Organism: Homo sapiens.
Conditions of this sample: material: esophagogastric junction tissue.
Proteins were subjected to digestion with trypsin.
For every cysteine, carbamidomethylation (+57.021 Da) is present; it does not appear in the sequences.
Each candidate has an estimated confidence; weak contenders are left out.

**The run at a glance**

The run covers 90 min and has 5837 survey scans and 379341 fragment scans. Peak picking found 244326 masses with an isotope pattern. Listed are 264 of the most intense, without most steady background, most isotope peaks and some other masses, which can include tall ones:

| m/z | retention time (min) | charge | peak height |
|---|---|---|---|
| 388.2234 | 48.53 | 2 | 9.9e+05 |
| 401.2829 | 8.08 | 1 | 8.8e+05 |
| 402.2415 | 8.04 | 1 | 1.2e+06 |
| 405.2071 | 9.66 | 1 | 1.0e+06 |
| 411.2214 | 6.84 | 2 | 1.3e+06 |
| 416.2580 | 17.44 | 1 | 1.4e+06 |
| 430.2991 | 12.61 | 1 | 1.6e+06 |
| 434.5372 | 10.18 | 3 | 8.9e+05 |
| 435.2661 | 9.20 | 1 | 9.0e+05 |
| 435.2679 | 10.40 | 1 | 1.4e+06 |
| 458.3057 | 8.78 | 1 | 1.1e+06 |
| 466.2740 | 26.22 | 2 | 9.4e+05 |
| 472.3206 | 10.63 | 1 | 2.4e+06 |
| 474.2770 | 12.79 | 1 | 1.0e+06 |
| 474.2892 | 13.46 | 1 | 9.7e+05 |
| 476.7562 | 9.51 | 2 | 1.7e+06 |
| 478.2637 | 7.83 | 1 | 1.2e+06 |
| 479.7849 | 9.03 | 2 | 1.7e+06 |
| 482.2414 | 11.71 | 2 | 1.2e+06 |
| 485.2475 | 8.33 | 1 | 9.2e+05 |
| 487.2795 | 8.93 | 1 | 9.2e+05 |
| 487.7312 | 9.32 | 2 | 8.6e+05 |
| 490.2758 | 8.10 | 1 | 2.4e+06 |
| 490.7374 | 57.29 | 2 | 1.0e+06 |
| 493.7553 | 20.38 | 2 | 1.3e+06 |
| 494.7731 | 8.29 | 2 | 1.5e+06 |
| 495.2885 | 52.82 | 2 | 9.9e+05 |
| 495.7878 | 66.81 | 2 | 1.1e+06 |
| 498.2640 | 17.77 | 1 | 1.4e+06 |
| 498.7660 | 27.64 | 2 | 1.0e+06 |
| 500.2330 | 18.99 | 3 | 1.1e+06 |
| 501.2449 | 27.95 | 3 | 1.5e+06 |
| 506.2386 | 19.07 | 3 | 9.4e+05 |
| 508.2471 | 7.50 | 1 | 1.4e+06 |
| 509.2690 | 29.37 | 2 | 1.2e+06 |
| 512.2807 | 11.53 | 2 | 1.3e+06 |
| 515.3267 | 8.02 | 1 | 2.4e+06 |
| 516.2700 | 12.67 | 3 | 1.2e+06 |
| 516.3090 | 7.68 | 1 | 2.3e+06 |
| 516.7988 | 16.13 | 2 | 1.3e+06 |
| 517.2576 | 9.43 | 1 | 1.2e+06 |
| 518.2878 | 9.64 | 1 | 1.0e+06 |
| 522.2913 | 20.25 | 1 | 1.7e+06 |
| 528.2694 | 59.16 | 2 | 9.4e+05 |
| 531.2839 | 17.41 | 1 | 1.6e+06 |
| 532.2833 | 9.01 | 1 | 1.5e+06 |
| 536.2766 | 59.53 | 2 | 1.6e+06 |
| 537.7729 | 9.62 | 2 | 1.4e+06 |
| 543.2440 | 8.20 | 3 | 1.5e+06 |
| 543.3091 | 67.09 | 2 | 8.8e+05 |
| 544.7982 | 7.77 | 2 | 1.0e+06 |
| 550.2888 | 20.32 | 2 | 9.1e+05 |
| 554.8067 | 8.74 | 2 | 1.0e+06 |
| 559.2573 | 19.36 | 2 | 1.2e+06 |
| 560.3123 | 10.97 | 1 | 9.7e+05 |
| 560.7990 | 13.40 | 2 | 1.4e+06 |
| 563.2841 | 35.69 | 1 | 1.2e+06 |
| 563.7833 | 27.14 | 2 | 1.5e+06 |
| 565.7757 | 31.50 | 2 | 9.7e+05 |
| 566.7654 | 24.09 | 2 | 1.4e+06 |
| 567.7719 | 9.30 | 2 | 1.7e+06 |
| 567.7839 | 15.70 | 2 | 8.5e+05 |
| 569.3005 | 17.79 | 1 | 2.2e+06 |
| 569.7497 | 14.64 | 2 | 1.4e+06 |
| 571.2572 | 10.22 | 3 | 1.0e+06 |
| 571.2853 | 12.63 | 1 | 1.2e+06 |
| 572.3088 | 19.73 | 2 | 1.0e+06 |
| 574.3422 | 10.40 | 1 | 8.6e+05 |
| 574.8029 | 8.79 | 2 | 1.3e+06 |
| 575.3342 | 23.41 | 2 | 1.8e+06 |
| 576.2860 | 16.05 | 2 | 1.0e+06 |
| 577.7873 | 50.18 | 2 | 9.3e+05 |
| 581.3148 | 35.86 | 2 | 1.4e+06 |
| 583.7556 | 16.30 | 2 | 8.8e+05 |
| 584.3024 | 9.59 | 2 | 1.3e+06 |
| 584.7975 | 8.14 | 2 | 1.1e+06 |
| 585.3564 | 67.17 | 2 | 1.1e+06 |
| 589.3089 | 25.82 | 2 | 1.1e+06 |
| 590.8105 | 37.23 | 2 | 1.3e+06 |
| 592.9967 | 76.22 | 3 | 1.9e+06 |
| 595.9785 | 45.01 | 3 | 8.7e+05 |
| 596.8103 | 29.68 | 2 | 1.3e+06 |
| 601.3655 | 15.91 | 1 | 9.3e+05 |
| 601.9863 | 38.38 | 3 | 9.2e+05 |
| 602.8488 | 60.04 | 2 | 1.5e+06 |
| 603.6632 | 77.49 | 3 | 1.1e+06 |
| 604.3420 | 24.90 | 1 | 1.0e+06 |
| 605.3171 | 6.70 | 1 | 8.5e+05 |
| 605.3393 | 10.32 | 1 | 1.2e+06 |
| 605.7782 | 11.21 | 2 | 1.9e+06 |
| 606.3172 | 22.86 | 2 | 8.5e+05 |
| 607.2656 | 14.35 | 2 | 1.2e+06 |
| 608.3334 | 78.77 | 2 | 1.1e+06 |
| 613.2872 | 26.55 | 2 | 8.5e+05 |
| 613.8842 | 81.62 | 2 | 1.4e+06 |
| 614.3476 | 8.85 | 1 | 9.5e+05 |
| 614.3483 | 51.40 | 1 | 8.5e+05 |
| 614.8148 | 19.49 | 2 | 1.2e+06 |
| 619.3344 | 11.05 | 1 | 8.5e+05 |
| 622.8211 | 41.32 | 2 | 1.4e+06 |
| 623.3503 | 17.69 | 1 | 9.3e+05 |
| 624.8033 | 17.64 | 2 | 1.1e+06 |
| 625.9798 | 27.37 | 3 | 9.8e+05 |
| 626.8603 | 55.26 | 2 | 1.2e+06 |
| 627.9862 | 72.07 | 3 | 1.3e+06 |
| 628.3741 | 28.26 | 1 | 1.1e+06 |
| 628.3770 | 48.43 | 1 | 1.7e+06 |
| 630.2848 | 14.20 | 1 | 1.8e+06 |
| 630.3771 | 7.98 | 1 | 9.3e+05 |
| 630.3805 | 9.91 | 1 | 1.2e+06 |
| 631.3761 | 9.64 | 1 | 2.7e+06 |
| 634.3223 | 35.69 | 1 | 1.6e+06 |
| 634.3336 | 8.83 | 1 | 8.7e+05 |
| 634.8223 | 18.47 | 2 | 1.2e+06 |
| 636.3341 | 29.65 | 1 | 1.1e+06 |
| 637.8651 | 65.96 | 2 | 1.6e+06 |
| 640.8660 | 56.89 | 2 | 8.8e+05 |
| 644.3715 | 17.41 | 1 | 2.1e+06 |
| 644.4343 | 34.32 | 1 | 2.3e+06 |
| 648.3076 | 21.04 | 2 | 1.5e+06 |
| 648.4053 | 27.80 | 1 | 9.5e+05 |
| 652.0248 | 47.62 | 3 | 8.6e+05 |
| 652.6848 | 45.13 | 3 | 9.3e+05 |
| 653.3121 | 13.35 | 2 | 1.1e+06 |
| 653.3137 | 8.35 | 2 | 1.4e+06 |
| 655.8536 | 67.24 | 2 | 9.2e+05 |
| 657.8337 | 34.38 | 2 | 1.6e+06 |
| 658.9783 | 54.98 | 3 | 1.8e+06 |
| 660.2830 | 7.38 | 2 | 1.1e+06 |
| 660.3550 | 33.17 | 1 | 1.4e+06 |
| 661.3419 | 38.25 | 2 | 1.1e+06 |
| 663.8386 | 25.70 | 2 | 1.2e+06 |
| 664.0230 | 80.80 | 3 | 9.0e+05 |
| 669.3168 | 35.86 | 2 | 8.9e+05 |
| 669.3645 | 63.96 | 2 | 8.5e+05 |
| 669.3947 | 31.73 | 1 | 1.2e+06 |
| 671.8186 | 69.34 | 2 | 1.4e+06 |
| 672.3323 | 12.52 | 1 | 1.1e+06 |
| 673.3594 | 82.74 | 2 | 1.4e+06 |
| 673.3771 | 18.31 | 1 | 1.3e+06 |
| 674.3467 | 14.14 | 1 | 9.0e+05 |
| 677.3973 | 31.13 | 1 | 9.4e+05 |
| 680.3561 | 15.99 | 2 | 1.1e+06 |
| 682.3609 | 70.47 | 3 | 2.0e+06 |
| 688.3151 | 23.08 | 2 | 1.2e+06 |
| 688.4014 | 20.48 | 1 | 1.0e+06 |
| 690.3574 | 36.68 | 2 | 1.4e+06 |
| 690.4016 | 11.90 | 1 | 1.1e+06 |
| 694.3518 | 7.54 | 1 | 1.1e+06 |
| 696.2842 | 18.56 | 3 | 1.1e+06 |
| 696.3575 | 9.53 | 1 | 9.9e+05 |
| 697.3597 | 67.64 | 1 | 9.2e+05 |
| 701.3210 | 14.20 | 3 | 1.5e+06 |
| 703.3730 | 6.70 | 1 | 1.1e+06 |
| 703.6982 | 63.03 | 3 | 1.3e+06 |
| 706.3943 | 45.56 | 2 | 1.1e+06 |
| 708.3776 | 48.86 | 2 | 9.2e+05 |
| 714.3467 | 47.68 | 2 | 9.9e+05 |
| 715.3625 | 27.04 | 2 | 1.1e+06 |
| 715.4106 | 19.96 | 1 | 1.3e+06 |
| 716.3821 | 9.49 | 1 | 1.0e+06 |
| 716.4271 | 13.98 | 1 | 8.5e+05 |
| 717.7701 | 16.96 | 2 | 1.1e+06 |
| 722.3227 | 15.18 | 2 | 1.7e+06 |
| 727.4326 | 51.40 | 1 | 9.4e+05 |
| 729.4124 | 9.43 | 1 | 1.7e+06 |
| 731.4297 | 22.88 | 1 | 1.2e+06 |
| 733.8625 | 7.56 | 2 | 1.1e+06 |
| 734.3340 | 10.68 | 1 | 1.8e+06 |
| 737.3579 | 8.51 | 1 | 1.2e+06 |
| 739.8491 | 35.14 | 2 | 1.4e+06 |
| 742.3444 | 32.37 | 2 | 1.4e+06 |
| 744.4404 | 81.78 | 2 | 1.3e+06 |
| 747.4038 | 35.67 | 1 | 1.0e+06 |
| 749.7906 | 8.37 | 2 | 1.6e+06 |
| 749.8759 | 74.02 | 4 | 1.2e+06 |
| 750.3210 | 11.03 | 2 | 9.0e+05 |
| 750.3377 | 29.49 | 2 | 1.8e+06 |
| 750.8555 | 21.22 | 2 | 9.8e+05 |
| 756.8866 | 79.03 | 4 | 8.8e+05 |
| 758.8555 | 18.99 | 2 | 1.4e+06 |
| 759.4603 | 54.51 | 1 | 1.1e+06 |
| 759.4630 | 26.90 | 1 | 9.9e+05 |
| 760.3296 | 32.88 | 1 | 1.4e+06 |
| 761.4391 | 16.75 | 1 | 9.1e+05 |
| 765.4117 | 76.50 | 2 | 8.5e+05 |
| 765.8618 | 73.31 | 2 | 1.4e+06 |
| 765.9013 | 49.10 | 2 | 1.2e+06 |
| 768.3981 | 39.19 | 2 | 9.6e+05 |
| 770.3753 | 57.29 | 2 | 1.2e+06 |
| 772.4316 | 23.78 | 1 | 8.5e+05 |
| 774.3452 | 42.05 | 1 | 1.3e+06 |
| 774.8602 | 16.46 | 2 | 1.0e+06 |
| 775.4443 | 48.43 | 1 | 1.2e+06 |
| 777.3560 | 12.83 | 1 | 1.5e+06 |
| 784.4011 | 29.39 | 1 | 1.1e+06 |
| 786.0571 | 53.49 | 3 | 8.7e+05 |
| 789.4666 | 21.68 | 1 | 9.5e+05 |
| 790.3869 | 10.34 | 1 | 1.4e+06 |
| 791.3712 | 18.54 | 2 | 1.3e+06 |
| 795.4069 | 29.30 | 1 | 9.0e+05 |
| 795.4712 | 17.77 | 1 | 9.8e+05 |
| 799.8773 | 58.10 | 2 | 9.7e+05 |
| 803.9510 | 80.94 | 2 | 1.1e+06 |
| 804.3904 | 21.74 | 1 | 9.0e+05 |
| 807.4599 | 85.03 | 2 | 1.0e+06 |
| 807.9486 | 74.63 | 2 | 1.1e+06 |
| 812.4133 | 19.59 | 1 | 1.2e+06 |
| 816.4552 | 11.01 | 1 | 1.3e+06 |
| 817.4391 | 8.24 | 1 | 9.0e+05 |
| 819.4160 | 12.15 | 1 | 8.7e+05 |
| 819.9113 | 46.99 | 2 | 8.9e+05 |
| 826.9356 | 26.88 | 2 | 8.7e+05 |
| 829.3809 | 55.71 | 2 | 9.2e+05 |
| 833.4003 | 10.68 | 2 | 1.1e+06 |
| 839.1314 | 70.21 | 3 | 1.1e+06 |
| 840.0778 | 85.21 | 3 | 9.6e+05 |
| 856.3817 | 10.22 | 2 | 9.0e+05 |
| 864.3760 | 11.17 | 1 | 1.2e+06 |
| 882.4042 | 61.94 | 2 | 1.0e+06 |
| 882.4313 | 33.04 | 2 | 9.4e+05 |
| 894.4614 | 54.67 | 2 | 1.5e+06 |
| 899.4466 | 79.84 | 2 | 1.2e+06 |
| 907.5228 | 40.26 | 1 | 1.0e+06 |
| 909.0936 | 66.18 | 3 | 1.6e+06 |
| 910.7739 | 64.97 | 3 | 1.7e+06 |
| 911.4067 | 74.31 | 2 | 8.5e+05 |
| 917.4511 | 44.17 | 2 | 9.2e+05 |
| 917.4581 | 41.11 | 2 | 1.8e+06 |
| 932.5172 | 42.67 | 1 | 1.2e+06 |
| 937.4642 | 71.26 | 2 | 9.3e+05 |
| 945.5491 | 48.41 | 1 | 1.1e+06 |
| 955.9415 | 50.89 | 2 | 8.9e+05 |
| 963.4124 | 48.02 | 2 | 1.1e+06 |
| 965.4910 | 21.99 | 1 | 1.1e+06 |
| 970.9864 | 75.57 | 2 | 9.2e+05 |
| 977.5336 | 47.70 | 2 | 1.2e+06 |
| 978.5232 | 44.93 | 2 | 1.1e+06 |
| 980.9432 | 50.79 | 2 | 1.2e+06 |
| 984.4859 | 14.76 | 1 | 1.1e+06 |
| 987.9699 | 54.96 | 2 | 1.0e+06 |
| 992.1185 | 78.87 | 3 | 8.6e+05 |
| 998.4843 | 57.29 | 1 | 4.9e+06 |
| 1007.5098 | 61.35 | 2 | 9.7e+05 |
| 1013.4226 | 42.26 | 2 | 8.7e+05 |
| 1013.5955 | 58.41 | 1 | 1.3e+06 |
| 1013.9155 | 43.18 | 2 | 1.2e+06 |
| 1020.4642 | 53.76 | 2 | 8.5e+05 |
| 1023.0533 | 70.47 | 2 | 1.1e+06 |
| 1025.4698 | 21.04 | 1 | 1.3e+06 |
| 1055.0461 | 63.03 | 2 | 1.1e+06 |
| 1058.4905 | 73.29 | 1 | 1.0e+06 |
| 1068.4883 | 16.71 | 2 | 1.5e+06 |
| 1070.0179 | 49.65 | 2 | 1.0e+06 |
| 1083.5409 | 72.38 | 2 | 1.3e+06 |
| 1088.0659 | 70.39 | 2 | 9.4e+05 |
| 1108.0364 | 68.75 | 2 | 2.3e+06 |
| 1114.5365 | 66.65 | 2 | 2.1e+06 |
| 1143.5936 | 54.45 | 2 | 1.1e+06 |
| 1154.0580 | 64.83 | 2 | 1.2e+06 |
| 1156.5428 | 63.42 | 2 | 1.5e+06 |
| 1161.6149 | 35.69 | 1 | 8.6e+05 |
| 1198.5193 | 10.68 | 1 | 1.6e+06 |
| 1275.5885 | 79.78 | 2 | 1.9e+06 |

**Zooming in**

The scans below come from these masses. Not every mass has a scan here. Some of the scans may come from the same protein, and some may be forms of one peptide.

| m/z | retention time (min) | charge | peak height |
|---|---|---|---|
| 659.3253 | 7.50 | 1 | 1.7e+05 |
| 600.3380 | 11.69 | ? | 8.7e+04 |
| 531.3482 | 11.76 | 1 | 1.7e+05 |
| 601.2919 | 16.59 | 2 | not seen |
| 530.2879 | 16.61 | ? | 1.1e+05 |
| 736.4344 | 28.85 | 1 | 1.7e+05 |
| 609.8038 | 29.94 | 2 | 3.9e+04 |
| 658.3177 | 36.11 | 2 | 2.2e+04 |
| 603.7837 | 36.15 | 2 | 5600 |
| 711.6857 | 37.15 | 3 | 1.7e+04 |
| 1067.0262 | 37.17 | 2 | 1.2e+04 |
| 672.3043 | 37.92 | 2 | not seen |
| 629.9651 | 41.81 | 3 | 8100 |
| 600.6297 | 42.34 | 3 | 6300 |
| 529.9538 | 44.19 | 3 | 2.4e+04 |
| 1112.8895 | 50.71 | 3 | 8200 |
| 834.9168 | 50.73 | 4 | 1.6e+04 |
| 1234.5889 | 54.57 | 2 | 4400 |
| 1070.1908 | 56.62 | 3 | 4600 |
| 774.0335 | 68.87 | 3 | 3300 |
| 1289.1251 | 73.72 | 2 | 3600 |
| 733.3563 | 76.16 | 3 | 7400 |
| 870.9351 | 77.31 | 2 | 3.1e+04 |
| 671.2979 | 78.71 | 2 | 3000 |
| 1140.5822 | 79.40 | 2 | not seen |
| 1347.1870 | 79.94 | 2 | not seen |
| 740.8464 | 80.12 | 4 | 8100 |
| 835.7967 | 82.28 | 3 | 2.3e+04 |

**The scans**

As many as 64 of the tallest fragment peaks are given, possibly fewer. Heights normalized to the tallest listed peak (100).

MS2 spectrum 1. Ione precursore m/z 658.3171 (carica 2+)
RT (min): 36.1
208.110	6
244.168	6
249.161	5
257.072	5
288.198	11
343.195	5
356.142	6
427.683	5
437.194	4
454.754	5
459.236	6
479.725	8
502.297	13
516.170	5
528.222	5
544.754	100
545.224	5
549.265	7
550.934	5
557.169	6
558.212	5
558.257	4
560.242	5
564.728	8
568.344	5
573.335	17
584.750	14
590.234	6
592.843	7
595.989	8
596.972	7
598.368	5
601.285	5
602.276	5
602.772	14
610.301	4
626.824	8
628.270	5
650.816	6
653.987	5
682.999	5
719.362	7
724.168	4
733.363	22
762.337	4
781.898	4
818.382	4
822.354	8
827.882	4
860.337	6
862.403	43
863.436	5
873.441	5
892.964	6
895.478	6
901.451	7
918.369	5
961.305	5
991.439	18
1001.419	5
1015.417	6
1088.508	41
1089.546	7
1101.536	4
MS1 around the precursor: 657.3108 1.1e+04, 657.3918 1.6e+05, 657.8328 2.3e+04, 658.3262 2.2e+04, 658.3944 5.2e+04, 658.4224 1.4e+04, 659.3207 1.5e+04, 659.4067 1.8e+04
Best candidate: LNPEECADVLR (very high)
Source protein: WD repeat-containing protein 11 (WDR11, Q9BZH6)
Peak annotations: 288.198 y2+, 356.142 internal-PEE, 502.297 y4+, 544.754 y9++, 573.335 y5+, 733.363 y6+, 862.403 y7+, 991.439 y8+, 1088.508 y9+

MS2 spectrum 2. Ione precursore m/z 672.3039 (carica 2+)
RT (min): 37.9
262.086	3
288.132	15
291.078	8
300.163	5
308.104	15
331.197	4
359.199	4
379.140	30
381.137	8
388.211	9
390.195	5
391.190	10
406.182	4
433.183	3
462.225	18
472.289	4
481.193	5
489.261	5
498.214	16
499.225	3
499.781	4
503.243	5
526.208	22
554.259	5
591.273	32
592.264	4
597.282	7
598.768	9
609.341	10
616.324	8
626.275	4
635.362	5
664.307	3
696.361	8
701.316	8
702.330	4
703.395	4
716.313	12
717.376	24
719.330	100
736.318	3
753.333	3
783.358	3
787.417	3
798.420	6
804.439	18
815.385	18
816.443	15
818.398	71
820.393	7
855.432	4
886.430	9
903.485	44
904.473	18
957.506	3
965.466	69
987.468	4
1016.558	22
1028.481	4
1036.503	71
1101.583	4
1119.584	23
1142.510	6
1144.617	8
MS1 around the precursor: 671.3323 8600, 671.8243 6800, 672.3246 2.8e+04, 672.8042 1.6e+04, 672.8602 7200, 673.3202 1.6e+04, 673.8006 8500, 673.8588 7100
Best candidate: no reliable match

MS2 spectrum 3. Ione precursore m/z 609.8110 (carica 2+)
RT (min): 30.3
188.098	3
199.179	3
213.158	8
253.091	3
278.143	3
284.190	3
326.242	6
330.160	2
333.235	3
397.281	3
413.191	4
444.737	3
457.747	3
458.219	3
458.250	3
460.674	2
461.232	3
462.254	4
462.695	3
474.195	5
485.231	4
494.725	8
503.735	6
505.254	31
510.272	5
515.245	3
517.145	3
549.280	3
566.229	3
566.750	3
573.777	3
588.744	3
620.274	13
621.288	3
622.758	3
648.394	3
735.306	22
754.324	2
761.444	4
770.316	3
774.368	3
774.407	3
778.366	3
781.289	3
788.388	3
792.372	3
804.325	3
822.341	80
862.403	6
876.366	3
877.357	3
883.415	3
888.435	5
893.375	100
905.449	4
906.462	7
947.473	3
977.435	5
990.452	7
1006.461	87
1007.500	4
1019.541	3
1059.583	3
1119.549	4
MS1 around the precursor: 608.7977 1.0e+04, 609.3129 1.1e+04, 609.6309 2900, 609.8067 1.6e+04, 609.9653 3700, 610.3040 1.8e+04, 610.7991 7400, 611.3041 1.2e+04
Best candidate: VILASDDGCIR (very high)
Source protein: WD repeat-containing protein 11 (WDR11, Q9BZH6)
Peak annotations: 213.158 b2+, 326.242 b3+, 397.281 b4+, 494.725 y9-H2O++, 503.735 y9++, 505.254 y4+, 620.274 y5+, 735.306 y6+, 804.325 y7-H2O+, 822.341 y7+, 893.375 y8+, 1006.461 y9+, 1119.549 y10+

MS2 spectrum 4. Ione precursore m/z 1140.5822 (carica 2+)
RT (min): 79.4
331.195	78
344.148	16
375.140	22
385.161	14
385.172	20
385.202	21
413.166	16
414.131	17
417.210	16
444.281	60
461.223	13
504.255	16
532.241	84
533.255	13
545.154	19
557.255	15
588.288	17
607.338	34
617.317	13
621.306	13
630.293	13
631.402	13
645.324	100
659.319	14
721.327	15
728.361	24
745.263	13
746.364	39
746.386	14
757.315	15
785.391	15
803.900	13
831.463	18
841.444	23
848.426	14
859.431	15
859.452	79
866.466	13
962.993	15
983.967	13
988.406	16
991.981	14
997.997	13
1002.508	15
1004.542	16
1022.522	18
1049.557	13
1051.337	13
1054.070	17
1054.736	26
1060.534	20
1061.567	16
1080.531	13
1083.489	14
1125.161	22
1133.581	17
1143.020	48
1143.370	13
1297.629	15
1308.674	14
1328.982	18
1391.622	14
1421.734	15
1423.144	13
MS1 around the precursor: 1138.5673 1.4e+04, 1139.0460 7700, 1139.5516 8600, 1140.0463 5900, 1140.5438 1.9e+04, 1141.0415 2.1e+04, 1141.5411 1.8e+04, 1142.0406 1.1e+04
Best candidate: PSAEFITLNDCLQLAYLPSK (high)
Source protein: WD repeat-containing protein 11 (WDR11, Q9BZH6)
Peak annotations: 331.195 y3+, 385.172 b4+, 444.281 y4+, 532.241 b5+, 607.338 y5+, 645.324 b6+, 728.361 b7-H2O+, 746.364 b7+, 831.463 a8+, 841.444 b8-H2O+, 859.452 b8+, 866.466 y15-NH3++, 1421.734 y12+

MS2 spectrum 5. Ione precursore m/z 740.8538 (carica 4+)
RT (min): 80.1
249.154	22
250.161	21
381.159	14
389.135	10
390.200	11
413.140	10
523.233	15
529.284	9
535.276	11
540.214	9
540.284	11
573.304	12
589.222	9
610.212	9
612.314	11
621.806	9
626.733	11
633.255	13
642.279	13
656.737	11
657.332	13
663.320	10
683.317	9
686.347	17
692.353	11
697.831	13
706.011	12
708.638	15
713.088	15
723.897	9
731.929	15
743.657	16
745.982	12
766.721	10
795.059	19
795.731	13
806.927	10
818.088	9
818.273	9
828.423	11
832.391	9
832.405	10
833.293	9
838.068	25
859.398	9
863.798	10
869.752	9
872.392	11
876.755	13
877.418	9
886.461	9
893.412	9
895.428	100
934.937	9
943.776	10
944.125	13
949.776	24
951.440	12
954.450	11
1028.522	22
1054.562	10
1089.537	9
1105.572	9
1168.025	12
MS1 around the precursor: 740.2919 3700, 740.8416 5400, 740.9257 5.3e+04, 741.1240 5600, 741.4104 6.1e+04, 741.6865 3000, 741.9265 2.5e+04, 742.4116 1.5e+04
Best candidate: LYGDESELHFWTVAAHYLHSLSQEK (high)
Source protein: WD repeat-containing protein 11 (WDR11, Q9BZH6)
Peak annotations: 612.314 y10-H2O++, 692.353 y12++, 795.059 y20+++, 828.423 y7+, 838.068 y21+++, 895.428 y23+++, 949.776 y24+++

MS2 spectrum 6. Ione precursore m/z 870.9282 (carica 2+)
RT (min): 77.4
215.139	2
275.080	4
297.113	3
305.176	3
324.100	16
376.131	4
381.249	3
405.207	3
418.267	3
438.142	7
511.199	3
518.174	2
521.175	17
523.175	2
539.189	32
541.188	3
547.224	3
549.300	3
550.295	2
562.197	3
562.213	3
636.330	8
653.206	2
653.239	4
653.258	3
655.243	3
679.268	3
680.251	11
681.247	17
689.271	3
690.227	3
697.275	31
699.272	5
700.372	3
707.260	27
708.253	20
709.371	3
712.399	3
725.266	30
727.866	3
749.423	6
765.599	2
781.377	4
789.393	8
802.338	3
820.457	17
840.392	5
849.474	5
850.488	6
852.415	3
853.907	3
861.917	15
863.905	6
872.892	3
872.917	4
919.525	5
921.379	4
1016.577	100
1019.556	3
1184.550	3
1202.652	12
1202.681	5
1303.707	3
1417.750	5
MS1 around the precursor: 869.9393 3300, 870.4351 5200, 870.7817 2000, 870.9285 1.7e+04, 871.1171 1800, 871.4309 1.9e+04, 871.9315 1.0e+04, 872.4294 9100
Best candidate: YCNTWPVAISMLASK (very high)
Source protein: Sorbitol dehydrogenase (SORD, Q00796)
Peak annotations: 275.080 internal-CN, 305.176 y3+, 324.100 b2+, 381.249 internal-PVAI, 418.267 y4+, 438.142 b3+, 521.175 b4-H2O+, 539.189 b4+, 549.300 y5+, 636.330 y6+, 697.275 a5+, 700.372 y13-H2O++, 707.260 b5-H2O+, 708.253 b5-NH3+, 709.371 y13++, 725.266 b5+, 749.423 y7+, 789.393 y14++, 820.457 y8+, 861.917 precursor-H2O++, 919.525 y9+, 921.379 b7+, 1016.577 y10+, 1202.652 y11+, 1303.707 y12+, 1417.750 y13+

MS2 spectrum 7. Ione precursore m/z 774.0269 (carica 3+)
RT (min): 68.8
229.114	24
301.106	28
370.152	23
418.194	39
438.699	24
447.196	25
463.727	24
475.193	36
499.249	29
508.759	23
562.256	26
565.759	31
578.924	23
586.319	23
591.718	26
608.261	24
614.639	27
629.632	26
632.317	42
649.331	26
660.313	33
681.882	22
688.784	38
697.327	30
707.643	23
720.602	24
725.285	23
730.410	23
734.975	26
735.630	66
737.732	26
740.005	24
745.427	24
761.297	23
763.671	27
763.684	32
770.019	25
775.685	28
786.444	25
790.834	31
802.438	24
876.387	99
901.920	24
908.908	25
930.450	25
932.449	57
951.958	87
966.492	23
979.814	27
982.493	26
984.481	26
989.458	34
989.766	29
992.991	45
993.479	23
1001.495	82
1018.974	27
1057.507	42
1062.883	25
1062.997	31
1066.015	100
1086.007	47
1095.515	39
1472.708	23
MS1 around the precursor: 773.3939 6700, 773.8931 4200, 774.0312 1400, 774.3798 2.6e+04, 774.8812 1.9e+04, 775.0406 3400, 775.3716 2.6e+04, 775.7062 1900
Best candidate: EHFVFTDIDGQVYHLTVEGN (moderate)
Source protein: WD repeat-containing protein 11 (WDR11, Q9BZH6), if the peptide is right
Peak annotations: 418.194 y4+, 438.699 b7++, 632.317 y6+, 660.313 b5+, 876.387 b7+, 932.449 y8+, 951.958 b16++, 989.458 b8+, 992.991 b17-NH3++, 1001.495 b17++, 1018.974 y18-NH3++, 1057.507 b18-NH3++, 1066.015 b18++, 1086.007 b19-NH3++

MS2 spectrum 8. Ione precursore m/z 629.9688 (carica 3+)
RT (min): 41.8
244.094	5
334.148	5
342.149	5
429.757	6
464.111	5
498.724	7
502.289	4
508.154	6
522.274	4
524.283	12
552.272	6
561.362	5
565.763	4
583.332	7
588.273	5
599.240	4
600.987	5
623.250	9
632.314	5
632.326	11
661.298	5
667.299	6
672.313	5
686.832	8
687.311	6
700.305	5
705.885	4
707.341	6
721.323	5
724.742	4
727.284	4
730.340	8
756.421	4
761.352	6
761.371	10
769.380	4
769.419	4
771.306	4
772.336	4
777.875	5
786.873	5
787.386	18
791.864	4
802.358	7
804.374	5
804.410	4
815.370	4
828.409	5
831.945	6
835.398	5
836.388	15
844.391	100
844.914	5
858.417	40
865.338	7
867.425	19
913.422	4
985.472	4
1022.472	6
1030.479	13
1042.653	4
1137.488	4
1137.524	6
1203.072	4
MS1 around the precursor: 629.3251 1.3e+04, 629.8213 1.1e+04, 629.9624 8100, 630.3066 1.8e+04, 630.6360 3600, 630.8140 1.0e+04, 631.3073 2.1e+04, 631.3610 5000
Best candidate: SLDISHVDYPENEEIK (very high)
Source protein: WD repeat-containing protein 11 (WDR11, Q9BZH6)
Peak annotations: 244.094 internal-EN, 632.326 y5+, 686.832 y11++, 721.323 y12-H2O++, 730.340 y12++, 761.371 y6+, 777.875 y13-H2O++, 786.873 y13++, 835.398 y14-H2O++, 844.391 y14++, 858.417 y7+, 867.425 b8+, 1030.479 b9+

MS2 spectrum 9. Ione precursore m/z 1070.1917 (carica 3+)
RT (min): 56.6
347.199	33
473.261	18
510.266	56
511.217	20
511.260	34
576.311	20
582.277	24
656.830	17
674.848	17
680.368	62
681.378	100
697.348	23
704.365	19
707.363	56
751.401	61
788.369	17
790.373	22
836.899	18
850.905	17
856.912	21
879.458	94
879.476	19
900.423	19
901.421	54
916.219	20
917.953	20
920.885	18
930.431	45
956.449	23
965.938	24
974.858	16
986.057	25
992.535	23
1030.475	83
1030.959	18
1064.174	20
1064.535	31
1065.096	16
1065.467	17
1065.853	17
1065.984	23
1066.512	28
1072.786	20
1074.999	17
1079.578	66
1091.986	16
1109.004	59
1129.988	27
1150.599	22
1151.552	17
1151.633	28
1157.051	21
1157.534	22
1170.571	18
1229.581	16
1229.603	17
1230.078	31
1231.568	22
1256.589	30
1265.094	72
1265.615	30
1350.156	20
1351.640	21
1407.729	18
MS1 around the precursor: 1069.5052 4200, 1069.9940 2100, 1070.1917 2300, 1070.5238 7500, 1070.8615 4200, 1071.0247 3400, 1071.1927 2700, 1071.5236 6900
Best candidate: VEGQLGCKPEVTIECTGAEASIQAGIYATR (high)
Source protein: Sorbitol dehydrogenase (SORD, Q00796)
Peak annotations: 347.199 y3+, 510.266 y4+, 680.368 y6+, 697.348 b13-H2O++, 704.365 y14++, 751.401 y7+, 850.905 b15++, 879.476 y8+, 901.421 b16++, 956.449 b18-H2O++, 992.535 y9+, 1064.174 precursor-H2O+++, 1064.535 precursor-NH3+++, 1079.578 y10+, 1109.004 b21++, 1150.599 y11+, 1157.051 b22-NH3++, 1229.581 b23++, 1230.078 b23++ 13C, 1256.589 b24-NH3++, 1265.094 b24++, 1350.156 b26++, 1407.729 y14+

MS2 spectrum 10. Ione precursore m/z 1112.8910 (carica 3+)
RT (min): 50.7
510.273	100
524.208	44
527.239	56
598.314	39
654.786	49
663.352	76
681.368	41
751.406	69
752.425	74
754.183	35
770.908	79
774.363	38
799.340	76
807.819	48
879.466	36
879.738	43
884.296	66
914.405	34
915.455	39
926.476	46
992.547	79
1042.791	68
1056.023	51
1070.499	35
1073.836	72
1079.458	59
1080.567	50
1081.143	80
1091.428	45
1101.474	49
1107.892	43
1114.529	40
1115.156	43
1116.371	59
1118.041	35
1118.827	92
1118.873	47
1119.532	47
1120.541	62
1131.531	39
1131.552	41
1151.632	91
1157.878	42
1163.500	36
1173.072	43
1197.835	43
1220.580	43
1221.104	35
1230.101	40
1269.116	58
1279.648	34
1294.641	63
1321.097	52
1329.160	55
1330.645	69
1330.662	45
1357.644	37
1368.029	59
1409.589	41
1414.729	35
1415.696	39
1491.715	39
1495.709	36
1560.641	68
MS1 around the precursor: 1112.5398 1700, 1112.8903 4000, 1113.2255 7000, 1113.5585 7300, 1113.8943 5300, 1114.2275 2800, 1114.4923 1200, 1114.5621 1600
Relative to scan 9, the neutral mass is about 128.10 Da heavier. Recurring here: that scan's y4+, y7+, y8+ and y9+. Shifted by that mass, divided by the ion's charge: that scan's b21++ to 1173.072 (b22++ here), b24++ to 1329.160 (b25++ here).
Best candidate: KVEGQLGCKPEVTIECTGAEASIQAGIYATR (high)
Source protein: Sorbitol dehydrogenase (SORD, Q00796)
Peak annotations: 510.273 y4+, 663.352 b12++, 751.406 y7+, 879.466 y8+, 992.547 y9+, 1056.023 y20++, 1080.567 b10-NH3+, 1120.541 y21++, 1173.072 b22++, 1220.580 b23-H2O++, 1221.104 b23-NH3++, 1279.648 y12+, 1329.160 b25++, 1357.644 b26++, 1491.715 y15-NH3+, 1495.709 b28++

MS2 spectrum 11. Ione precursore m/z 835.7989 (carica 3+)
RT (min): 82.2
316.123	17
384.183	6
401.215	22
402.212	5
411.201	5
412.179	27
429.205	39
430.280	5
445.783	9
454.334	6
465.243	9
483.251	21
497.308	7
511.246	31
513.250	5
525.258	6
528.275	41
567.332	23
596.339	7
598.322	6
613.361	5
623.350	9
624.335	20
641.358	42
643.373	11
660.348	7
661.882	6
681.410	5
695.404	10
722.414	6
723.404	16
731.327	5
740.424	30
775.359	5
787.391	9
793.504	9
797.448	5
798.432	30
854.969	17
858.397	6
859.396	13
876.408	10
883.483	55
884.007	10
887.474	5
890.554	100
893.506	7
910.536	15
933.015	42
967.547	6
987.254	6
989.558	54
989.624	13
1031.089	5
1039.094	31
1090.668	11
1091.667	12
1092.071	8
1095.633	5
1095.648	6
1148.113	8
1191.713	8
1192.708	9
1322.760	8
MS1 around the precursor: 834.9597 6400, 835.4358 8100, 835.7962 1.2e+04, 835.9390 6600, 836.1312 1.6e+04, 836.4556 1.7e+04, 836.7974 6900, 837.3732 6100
Best candidate: SGGNLVLVGLGSEMTTVPLLHAAIR (very high)
Source protein: Sorbitol dehydrogenase (SORD, Q00796)
Peak annotations: 316.123 b4+, 401.215 a5+, 411.201 b5-H2O+, 412.179 b5-NH3+, 429.205 b5+, 430.280 y4+, 445.783 y8++, 511.246 b6-NH3+, 528.275 b6+, 567.332 y5+, 613.361 a7+, 623.350 b7-H2O+, 624.335 b7-NH3+, 641.358 b7+, 661.882 y12++, 722.414 b8-H2O+, 723.404 b8-NH3+, 740.424 b8+, 793.504 y7+, 797.448 b9+, 798.432 y15++, 854.969 y16++, 883.483 y17++, 890.554 y8+, 893.506 b10-NH3+, 910.536 b10+, 933.015 y18++, 967.547 b11+, 989.558 y19++, 989.624 y9+, 1039.094 y20++, 1090.668 y10+, 1091.667 y10+ 13C, 1095.633 y21++, 1191.713 y11+, 1192.708 y11+ 13C, 1322.760 y12+

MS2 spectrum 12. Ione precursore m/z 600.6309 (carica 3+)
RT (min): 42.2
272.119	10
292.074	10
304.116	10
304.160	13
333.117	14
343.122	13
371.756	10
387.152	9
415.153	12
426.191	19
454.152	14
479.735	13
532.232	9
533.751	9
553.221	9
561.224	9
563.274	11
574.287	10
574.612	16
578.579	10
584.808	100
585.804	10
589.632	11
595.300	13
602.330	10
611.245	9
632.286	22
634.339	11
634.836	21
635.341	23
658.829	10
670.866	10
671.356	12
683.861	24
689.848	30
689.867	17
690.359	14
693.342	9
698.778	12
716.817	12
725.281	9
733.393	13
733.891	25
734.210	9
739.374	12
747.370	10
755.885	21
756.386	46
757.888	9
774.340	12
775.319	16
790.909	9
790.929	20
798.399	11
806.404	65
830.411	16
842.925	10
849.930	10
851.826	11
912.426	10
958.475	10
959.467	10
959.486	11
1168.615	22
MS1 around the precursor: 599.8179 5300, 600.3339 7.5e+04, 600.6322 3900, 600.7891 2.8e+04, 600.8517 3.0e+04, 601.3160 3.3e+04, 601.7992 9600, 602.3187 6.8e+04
Best candidate: TSTDQVPIQHELFER (very high)
Source protein: Polymerase delta-interacting protein 2 (POLDIP2, Q9Y2S7)
Peak annotations: 272.119 b3-H2O+, 304.160 y2+, 387.152 b4-H2O+, 479.735 y7++, 584.808 y9++, 632.286 b6+, 634.339 y10++, 689.867 y11-NH3++, 747.370 y12-NH3++, 755.885 y12++, 806.404 y13++, 830.411 y6+, 849.930 y14++, 958.475 y7+, 959.486 y7+ 13C, 1168.615 y9+

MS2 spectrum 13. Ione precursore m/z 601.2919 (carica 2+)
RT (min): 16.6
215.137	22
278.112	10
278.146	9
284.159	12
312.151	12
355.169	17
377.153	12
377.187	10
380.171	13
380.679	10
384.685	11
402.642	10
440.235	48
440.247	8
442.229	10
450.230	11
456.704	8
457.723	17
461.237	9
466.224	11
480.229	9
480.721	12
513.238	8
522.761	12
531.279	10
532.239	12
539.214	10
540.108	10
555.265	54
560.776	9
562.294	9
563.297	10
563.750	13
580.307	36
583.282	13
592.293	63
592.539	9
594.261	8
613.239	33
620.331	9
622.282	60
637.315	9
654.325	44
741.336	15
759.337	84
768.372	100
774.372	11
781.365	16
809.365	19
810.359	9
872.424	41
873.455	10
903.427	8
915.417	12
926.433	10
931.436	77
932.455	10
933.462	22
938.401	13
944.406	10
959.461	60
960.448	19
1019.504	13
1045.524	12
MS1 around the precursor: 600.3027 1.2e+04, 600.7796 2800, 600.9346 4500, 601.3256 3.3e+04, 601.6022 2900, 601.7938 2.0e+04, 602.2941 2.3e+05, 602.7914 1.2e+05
Best candidate: ELSIHSCEVK (high)
Source protein: WD repeat-containing protein 11 (WDR11, Q9BZH6)
Peak annotations: 215.137 a2+, 312.151 b3-H2O+, 380.171 y6++, 480.229 y8++, 562.294 b5-H2O+, 580.307 b5+, 592.293 precursor-H2O++, 622.282 y5+, 741.336 y6-H2O+, 759.337 y6+, 809.365 b7-H2O+, 872.424 y7+, 938.401 b8-H2O+, 959.461 y8+

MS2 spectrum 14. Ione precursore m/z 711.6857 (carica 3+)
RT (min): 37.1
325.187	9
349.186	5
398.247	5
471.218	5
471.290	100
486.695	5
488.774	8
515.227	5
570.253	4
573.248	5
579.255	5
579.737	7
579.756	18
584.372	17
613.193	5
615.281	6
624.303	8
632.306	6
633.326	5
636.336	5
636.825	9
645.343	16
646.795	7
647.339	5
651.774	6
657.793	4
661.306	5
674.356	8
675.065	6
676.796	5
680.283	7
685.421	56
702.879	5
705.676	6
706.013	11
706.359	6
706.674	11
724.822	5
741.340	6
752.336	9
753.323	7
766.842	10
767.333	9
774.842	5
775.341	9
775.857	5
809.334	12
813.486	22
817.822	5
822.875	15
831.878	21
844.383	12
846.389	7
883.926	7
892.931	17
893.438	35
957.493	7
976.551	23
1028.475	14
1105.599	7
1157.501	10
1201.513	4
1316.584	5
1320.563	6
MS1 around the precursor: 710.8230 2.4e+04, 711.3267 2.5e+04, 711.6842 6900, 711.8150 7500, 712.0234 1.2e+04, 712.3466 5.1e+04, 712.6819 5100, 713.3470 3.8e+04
Best candidate: GYKPPDEGPSEYQTIPLNK (very high)
Source protein: COP9 signalosome complex subunit 5 (COPS5, Q92905)
Peak annotations: 325.187 internal-PLN, 349.186 b3+, 398.247 y7-H2O++, 471.218 b9++, 471.290 y4+, 488.774 y8++, 570.253 b11-H2O++, 579.255 b11++, 584.372 y5+, 636.336 y11-H2O++, 636.825 y11-NH3++, 645.343 y11++, 651.774 b12-H2O++, 685.421 y6+, 705.676 precursor-H2O+++, 706.013 precursor-NH3+++, 724.822 b13++, 766.842 b14-NH3++, 775.341 b14++, 813.486 y7+, 822.875 b15-H2O++, 831.878 b15++, 844.383 b8+, 883.926 y16-H2O++, 892.931 y16++, 893.438 y16++ 13C, 976.551 y8+, 1028.475 b10+, 1105.599 y9+, 1157.501 b11+, 1320.563 b12+

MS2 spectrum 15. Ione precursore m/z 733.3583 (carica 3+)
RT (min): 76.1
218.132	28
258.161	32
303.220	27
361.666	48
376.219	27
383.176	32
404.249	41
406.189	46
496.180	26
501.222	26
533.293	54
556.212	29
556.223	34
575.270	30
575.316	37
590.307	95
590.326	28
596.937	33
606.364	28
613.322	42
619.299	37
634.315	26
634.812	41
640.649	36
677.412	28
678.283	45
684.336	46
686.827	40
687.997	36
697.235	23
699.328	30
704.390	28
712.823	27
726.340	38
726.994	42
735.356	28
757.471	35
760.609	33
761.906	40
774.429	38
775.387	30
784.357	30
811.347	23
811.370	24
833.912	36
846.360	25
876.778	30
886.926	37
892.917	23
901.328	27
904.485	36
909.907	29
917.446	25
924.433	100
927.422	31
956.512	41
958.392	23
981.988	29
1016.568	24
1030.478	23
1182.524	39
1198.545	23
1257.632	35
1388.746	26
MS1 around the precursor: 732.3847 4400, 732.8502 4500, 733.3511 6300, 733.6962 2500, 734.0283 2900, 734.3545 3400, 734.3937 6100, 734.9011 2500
Best candidate: VHEENTTIEELEALGESLGK (high)
Source protein: Pre-mRNA-splicing factor 18 (PRPF18, Q99633)
Peak annotations: 404.249 y4+, 406.189 b7++, 533.293 y5+, 590.307 y6+, 712.823 b12++, 774.429 y8+, 811.347 b7+, 924.433 b8+, 1016.568 y10+, 1182.524 b10+, 1257.632 y12-NH3+

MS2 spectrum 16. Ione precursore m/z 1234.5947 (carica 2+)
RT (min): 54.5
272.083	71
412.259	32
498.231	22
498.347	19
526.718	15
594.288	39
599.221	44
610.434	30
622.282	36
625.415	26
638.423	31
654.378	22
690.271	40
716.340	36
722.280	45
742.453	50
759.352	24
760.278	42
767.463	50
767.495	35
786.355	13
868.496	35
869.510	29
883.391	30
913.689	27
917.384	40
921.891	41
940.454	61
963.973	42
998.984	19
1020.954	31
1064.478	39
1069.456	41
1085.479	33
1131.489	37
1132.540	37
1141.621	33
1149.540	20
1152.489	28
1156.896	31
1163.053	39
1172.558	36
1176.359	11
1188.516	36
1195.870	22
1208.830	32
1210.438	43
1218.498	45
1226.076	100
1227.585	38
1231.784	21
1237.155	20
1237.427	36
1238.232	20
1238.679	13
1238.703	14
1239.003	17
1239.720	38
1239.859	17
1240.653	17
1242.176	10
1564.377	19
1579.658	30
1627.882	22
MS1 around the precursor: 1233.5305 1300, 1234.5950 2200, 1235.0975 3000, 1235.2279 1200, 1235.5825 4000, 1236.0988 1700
Best candidate: AVQLLLETSADNQHYYCDSLK (high)
Source protein: WD repeat-containing protein 11 (WDR11, Q9BZH6)
Peak annotations: 412.259 b4+, 622.282 y5+, 638.423 b6+, 767.463 b7+, 1085.479 y8+, 1141.621 b11+, 1149.540 y19++, 1226.076 precursor-NH3++

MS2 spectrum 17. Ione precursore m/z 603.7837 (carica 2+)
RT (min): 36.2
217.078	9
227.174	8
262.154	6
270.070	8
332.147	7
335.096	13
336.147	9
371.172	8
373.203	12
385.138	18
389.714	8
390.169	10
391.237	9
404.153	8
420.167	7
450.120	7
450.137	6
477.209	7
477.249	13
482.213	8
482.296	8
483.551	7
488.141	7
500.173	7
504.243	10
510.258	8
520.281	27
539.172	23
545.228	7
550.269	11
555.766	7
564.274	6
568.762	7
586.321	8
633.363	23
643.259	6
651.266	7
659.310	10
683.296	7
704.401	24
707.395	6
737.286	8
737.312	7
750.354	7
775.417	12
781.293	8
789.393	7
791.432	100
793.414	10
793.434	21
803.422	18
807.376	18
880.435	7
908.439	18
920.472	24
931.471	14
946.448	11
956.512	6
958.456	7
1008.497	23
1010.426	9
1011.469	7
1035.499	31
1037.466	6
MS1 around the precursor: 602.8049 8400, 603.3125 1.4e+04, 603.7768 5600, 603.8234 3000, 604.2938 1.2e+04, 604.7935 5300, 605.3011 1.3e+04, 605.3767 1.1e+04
Best candidate: GNDESAIEMIK (very high)
Source protein: WD repeat-containing protein 11 (WDR11, Q9BZH6)
Peak annotations: 270.070 b3-NH3+, 391.237 y3+, 520.281 y4+, 633.363 y5+, 704.401 y6+, 791.432 y7+, 920.472 y8+, 1035.499 y9+

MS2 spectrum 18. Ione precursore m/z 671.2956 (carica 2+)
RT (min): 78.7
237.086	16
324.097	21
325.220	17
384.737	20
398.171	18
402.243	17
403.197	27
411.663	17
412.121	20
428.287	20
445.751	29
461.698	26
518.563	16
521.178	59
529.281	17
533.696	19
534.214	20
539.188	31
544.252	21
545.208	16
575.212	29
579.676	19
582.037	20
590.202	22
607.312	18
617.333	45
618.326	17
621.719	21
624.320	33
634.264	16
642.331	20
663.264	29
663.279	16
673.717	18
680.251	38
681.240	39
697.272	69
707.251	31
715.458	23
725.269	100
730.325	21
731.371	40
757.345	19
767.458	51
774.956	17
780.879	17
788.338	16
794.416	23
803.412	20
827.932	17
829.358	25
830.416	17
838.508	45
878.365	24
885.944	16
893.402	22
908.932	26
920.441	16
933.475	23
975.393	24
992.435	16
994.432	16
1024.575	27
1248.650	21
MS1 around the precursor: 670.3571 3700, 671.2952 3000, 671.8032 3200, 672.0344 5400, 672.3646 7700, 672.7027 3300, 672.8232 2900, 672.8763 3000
Against scan 6, this peptide measures about 399.27 Da lighter. Recurring here: that scan's b2+, b4+ and b5+.
Best candidate: YCNTWPVAISM (very high)
Source protein: Sorbitol dehydrogenase (SORD, Q00796)
Peak annotations: 237.086 y2+, 324.097 b2+, 403.197 y4-H2O+, 521.178 b4-H2O+, 539.188 b4+, 617.333 y6+, 697.272 a5+, 707.251 b5-H2O+, 725.269 b5+, 803.412 y7+, 975.393 b8-NH3+, 992.435 b8+

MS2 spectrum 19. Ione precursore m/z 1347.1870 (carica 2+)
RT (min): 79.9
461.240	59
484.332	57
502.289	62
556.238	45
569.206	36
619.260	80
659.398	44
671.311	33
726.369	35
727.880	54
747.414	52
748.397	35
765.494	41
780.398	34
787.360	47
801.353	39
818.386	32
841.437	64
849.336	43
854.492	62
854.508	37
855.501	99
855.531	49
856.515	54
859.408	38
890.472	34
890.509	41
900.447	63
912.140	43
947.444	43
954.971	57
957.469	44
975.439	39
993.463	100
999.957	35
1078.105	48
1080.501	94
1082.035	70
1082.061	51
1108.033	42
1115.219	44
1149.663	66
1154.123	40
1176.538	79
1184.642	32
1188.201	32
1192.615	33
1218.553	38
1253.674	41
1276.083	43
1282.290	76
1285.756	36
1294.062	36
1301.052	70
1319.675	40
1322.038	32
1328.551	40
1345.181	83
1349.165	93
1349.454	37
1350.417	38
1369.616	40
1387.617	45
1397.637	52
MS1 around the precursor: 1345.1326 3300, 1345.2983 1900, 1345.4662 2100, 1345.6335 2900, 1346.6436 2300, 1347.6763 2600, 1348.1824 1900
Best candidate: NSSSGVSPLYSPVSFCGIPVGVLQNK (low)
Source protein: WD repeat-containing protein 11 (WDR11, Q9BZH6), if the peptide is right
Peak annotations: 502.289 y4+, 619.260 b7+, 854.508 y8+, 975.439 b10-NH3+, 1176.538 b12+, 1184.642 y11+

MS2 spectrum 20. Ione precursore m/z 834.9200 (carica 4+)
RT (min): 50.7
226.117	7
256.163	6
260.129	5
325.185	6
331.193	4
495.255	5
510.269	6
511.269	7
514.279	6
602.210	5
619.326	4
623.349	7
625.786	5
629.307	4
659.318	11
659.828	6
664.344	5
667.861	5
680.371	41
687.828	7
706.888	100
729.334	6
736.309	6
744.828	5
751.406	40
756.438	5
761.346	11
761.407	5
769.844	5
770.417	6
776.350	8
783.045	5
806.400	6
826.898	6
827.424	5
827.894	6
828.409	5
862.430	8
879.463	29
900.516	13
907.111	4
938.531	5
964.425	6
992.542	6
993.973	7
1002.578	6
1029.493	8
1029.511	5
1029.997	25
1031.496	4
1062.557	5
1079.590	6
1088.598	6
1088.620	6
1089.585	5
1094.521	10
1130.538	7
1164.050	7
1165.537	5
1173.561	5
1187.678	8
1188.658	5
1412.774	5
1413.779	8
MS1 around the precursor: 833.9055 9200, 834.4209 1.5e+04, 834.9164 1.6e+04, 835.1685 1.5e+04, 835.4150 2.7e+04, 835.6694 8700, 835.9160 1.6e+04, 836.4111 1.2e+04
The same neutral mass as scan 10, at another charge and at about the same time. Recurring here: that scan's y4+, y7+, y8+ and y9+.
Best candidate: KVEGQLGCKPEVTIECTGAEASIQAGIYATR (high)
Source protein: Sorbitol dehydrogenase (SORD, Q00796)
Peak annotations: 510.269 y4+, 623.349 y5+, 680.371 y6+, 751.406 y7+, 761.407 b14-H2O++, 770.417 b14++, 862.430 y8-NH3+, 879.463 y8+, 992.542 y9+, 993.973 b18++, 1029.511 b19++, 1062.557 y10-NH3+, 1079.590 y10+, 1164.050 b22-H2O++

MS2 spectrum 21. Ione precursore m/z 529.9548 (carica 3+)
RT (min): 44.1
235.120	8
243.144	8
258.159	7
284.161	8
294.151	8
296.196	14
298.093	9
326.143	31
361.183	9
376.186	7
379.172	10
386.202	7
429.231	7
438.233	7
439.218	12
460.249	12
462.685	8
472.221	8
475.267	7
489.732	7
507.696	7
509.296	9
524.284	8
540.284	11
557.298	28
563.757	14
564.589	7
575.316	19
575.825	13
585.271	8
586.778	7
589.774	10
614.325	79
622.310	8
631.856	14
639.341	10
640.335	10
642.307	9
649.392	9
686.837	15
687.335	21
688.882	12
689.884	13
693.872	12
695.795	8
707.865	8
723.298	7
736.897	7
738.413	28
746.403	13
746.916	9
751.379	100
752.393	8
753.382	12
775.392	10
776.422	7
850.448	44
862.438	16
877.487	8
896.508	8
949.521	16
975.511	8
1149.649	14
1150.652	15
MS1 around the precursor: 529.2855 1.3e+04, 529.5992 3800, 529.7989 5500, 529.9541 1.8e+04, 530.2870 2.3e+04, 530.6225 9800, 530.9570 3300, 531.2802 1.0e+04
Best candidate: PNNLSLVVHGPGDLR (very high)
Source protein: Sorbitol dehydrogenase (SORD, Q00796)
Peak annotations: 326.143 b3+, 386.202 y3-NH3+, 460.249 y4+, 475.267 y9++, 524.284 precursor-NH3+++, 540.284 y5-NH3+, 557.298 y5+, 575.316 y11++, 614.325 y6+, 622.310 b6-NH3+, 631.856 y12++, 639.341 b6+, 642.307 b13-NH3++, 688.882 y13++, 736.897 y14-H2O++, 738.413 b7+, 751.379 y7+, 850.448 y8+, 949.521 y9+, 1149.649 y11+, 1150.652 y11+ 13C

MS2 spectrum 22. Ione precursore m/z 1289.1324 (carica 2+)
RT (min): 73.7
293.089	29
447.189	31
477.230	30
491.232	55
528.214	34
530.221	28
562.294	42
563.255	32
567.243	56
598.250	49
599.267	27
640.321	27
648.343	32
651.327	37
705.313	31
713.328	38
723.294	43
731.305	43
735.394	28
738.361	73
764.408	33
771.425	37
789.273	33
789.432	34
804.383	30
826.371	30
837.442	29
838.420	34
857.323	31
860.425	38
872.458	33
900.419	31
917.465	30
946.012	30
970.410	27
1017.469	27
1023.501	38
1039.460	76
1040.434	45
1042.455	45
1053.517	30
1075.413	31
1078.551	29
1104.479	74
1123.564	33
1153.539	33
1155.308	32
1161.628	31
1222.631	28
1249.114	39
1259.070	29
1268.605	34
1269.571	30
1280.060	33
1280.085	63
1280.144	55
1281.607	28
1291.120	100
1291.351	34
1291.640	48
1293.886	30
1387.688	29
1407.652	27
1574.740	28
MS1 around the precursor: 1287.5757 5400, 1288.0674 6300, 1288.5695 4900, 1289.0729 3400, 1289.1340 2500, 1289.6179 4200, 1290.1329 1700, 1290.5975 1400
Best candidate: TLSSSSLLTNADYTTGQVFDLSEK (low)
Source protein: COP9 signalosome complex subunit 5 (COPS5, Q92905), if the peptide is right
Peak annotations: 738.361 y6+, 771.425 b8-H2O+, 789.432 b8+, 837.442 y7+, 872.458 b9-H2O+, 1123.564 y10+, 1280.144 precursor-H2O++, 1387.688 y12+

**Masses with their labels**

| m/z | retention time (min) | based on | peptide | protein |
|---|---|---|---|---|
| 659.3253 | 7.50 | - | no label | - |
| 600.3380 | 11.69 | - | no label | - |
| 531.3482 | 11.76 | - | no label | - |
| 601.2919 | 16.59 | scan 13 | ELSIHSCEVK | WDR11 |
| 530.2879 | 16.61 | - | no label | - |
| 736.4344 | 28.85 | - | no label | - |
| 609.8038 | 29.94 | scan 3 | VILASDDGCIR | WDR11 |
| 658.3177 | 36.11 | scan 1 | LNPEECADVLR | WDR11 |
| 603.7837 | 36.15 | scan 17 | GNDESAIEMIK | WDR11 |
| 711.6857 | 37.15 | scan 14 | GYKPPDEGPSEYQTIPLNK | COPS5 |
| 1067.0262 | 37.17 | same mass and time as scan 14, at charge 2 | GYKPPDEGPSEYQTIPLNK | COPS5 |
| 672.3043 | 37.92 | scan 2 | no label | - |
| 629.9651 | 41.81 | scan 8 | SLDISHVDYPENEEIK | WDR11 |
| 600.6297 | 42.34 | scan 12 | TSTDQVPIQHELFER | POLDIP2 |
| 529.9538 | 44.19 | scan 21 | PNNLSLVVHGPGDLR | SORD |
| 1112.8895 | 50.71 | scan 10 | KVEGQLGCKPEVTIECTGAEASIQAGIYATR | SORD |
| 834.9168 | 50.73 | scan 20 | KVEGQLGCKPEVTIECTGAEASIQAGIYATR | SORD |
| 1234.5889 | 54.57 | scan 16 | AVQLLLETSADNQHYYCDSLK | WDR11 |
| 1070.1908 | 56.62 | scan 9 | VEGQLGCKPEVTIECTGAEASIQAGIYATR | SORD |
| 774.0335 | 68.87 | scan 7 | EHFVFTDIDGQVYHLTVEGN (uncertain) | WDR11, if the peptide is right |
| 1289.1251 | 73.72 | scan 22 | TLSSSSLLTNADYTTGQVFDLSEK (uncertain) | COPS5, if the peptide is right |
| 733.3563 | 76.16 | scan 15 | VHEENTTIEELEALGESLGK | PRPF18 |
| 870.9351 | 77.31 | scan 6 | YCNTWPVAISMLASK | SORD |
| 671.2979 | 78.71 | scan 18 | YCNTWPVAISM | SORD |
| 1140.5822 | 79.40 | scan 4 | PSAEFITLNDCLQLAYLPSK | WDR11 |
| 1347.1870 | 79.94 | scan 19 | NSSSGVSPLYSPVSFCGIPVGVLQNK (uncertain) | WDR11, if the peptide is right |
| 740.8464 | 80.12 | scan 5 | LYGDESELHFWTVAAHYLHSLSQEK | WDR11 |
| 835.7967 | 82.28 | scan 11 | SGGNLVLVGLGSEMTTVPLLHAAIR | SORD |

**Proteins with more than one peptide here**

- Scans 1, 3, 4, 5, 8, 13, 16 and 17: 8 peptides of WD repeat-containing protein 11 (WDR11, Q9BZH6). These scans cover residues 237-256, 510-519, 565-575, 809-819, 869-884, 919-943, 1013-1033 and 1100-1110 of its 1224 residues. Scans 7 and 19 may belong here too.
- Scans 6, 9, 10, 11, 18, 20 and 21: 6 peptides of Sorbitol dehydrogenase (SORD, Q00796). These scans cover residues 7-21, 235-290 and 300-314 of its 357 residues.